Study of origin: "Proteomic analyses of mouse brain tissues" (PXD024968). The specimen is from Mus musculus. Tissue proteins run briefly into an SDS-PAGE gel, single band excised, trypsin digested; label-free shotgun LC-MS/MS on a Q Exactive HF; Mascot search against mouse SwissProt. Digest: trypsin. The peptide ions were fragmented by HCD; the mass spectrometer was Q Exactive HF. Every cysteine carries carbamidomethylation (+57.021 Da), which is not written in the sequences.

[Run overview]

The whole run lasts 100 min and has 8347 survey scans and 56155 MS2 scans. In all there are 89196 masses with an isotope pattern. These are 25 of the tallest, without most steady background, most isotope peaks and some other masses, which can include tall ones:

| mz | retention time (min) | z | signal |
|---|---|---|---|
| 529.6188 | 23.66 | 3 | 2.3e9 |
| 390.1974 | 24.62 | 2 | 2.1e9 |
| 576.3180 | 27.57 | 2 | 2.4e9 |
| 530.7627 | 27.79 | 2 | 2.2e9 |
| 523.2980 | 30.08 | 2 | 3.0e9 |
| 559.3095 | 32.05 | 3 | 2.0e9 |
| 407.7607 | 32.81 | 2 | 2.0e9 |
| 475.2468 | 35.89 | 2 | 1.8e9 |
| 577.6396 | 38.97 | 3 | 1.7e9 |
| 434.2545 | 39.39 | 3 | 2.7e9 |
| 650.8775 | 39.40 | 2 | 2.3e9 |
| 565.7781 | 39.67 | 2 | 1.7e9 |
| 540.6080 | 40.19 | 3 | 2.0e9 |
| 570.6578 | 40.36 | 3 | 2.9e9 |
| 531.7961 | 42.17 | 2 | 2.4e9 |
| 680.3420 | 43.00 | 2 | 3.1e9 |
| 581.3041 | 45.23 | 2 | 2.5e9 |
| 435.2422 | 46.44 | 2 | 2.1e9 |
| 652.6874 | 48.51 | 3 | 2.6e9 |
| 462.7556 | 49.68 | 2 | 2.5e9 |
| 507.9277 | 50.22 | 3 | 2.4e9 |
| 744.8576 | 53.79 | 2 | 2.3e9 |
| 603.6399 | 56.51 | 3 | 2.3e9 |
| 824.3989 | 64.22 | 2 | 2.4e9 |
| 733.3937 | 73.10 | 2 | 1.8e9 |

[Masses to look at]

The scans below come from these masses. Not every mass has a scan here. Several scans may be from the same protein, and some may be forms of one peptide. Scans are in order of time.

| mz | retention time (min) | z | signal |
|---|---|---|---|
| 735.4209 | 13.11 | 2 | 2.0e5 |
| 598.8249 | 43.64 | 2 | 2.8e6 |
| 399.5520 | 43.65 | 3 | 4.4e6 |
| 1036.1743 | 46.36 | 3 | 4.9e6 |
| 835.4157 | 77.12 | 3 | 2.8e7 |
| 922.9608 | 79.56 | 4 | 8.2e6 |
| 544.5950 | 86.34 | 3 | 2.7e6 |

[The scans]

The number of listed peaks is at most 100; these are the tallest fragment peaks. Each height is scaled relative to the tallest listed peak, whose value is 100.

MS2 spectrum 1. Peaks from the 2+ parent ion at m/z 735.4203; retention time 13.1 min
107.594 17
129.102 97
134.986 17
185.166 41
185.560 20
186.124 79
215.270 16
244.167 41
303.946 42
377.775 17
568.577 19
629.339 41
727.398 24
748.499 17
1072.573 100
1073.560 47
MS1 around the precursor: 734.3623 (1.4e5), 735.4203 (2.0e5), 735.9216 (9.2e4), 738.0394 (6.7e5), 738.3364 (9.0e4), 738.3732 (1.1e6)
Ions assigned: nothing assigned
Shortlist: not identified

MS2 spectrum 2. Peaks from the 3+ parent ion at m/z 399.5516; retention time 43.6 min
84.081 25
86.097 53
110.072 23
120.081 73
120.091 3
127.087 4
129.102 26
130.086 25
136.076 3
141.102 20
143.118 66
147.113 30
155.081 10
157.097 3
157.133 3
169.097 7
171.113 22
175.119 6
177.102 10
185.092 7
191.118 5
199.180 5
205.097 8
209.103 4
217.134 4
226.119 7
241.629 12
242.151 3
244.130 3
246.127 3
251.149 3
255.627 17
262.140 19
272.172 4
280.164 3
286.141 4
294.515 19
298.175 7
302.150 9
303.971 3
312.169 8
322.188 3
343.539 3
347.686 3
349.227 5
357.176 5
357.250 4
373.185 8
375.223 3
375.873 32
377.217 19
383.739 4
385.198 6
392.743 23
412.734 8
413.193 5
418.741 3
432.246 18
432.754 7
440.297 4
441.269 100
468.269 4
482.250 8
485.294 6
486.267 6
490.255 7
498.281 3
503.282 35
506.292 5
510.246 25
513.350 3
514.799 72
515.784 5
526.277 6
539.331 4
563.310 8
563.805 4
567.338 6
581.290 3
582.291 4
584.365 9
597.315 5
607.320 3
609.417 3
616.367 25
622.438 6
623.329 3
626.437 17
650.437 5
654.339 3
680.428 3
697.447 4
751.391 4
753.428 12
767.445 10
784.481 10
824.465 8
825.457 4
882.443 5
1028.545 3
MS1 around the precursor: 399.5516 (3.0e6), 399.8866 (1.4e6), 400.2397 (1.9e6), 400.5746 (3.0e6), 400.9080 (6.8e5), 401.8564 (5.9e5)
Ions assigned:
mz,ion
84.08,immonium K-NH3
86.10,immonium L/I
110.07,immonium H
120.08,immonium F
129.10,y1-H2O
130.09,y1-NH3
141.10,a2
147.11,y1
169.10,b2
226.12,b3
242.15,internal LAG
244.13,y2-H2O
262.14,y2
286.14,internal GLD
302.15,internal PGF
322.19,internal AHL
347.69,b7^2
357.18,internal AGLD
373.19,b4
375.22,y3
375.87,y11^3
377.22,y7^2
412.73,y8^2
413.19,internal GFAH
432.25,y4
486.27,y9^2
503.28,y5
510.25,internal PGFAH
563.31,y11^2
581.29,b6
616.37,y6
623.33,internal PGFAHL
753.43,y7
824.47,y8
1028.55,y10
Shortlist: {"APGFAHLAGLDK": "99%"}
Protein: NADH dehydrogenase [ubiquinone] iron-sulfur protein 2, mitochondrial (Ndufs2, Q91WD5)

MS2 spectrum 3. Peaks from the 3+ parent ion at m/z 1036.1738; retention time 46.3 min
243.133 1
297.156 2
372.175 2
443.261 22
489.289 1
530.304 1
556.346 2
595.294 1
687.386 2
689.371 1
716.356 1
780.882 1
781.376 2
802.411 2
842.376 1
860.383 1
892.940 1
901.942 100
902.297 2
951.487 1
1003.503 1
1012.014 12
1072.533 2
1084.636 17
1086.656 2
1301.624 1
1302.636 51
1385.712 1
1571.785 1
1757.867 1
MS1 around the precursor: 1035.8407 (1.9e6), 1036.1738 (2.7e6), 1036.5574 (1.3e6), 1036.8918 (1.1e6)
Ions assigned:
mz,ion
297.16,b4-H2O
372.18,internal EEI
1302.64,y23^2
Shortlist: {"SVGAGEEIAGLKEECAQLQKALESSESQR at M+2": "15%", "SVGAGEEIAGLKEECAQ[+0.9840]LQKALESSESQR at M+1": "5%", "SVGAGEEIAGLKEECAQLQKALESSESQ[+0.9840]R at M+1": "5%", "SVGAGEEIAGLKEECAQLQ[+0.9840]KALESSESQR at M+1": "5%", "something else": "70%"}
A deamidated peptide is hard to tell from a heavier isotope of the unmodified one.
Protein: Myosin, heavy chain 15 (Myh15, E9Q264), if the peptide is right

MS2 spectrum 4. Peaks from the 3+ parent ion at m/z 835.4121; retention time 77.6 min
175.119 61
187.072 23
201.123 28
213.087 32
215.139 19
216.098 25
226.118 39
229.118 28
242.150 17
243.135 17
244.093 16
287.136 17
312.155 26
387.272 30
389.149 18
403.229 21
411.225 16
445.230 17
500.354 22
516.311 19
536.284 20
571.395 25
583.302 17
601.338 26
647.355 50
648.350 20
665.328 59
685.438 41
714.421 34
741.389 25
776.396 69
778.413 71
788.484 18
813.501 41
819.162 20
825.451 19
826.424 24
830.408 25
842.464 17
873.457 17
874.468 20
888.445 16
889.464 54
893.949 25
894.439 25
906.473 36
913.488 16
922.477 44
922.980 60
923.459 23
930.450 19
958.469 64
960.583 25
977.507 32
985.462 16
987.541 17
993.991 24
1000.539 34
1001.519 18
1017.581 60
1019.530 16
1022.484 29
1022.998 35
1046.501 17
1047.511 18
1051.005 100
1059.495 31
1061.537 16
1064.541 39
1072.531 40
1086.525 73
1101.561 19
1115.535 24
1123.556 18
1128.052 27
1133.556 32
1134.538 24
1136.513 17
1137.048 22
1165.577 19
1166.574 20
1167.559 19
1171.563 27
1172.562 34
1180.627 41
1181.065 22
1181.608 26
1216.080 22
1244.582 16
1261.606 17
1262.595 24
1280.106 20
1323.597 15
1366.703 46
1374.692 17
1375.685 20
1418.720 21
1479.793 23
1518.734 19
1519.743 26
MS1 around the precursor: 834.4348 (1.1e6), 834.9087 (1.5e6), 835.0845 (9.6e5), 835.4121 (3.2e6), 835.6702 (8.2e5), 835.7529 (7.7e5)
Ions assigned:
mz,ion
175.12,y1
216.10,b2
387.27,y3
500.35,y4
571.40,y5
685.44,y6
813.50,y7
1000.54,y9-NH3
1017.58,y9
1064.54,y18^2
1115.54,b19^2
1180.63,y10
1323.60,b11
1366.70,y12
1479.79,y13
Shortlist: {"TNCDLYEKLGEYGFQNAILVR at M+1": "90%"}
Protein: Albumin (Alb, P07724)

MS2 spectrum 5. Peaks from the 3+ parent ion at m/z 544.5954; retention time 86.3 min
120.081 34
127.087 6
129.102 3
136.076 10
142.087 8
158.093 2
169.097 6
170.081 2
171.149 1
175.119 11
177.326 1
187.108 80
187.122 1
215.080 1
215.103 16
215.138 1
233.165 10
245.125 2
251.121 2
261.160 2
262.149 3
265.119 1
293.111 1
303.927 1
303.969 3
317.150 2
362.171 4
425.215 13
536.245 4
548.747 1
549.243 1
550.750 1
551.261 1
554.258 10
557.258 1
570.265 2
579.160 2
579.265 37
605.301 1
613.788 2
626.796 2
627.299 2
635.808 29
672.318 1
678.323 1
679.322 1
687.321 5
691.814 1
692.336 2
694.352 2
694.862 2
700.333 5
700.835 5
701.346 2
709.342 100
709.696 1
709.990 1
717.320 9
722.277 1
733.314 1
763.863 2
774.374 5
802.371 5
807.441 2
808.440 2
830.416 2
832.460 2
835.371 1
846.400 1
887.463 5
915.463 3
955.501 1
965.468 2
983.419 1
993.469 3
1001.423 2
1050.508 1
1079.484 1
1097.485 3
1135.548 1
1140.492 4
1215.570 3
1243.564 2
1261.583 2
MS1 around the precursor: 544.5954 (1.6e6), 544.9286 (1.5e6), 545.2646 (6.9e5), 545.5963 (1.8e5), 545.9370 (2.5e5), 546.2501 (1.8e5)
Ions assigned: nothing assigned
Shortlist: unidentified

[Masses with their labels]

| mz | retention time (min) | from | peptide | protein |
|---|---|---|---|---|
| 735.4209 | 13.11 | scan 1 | no label | - |
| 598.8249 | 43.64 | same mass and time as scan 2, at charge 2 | APGFAHLAGLDK | Ndufs2 |
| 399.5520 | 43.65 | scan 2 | APGFAHLAGLDK | Ndufs2 |
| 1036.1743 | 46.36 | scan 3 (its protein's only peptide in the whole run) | SVGAGEEIAGLKEECAQLQKALESSESQR at M+2 (only a guess) | Myh15, if the peptide is right (rests on one peptide) |
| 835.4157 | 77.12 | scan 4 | TNCDLYEKLGEYGFQNAILVR at M+1 | Alb |
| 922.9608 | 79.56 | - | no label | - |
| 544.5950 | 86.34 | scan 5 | no label | - |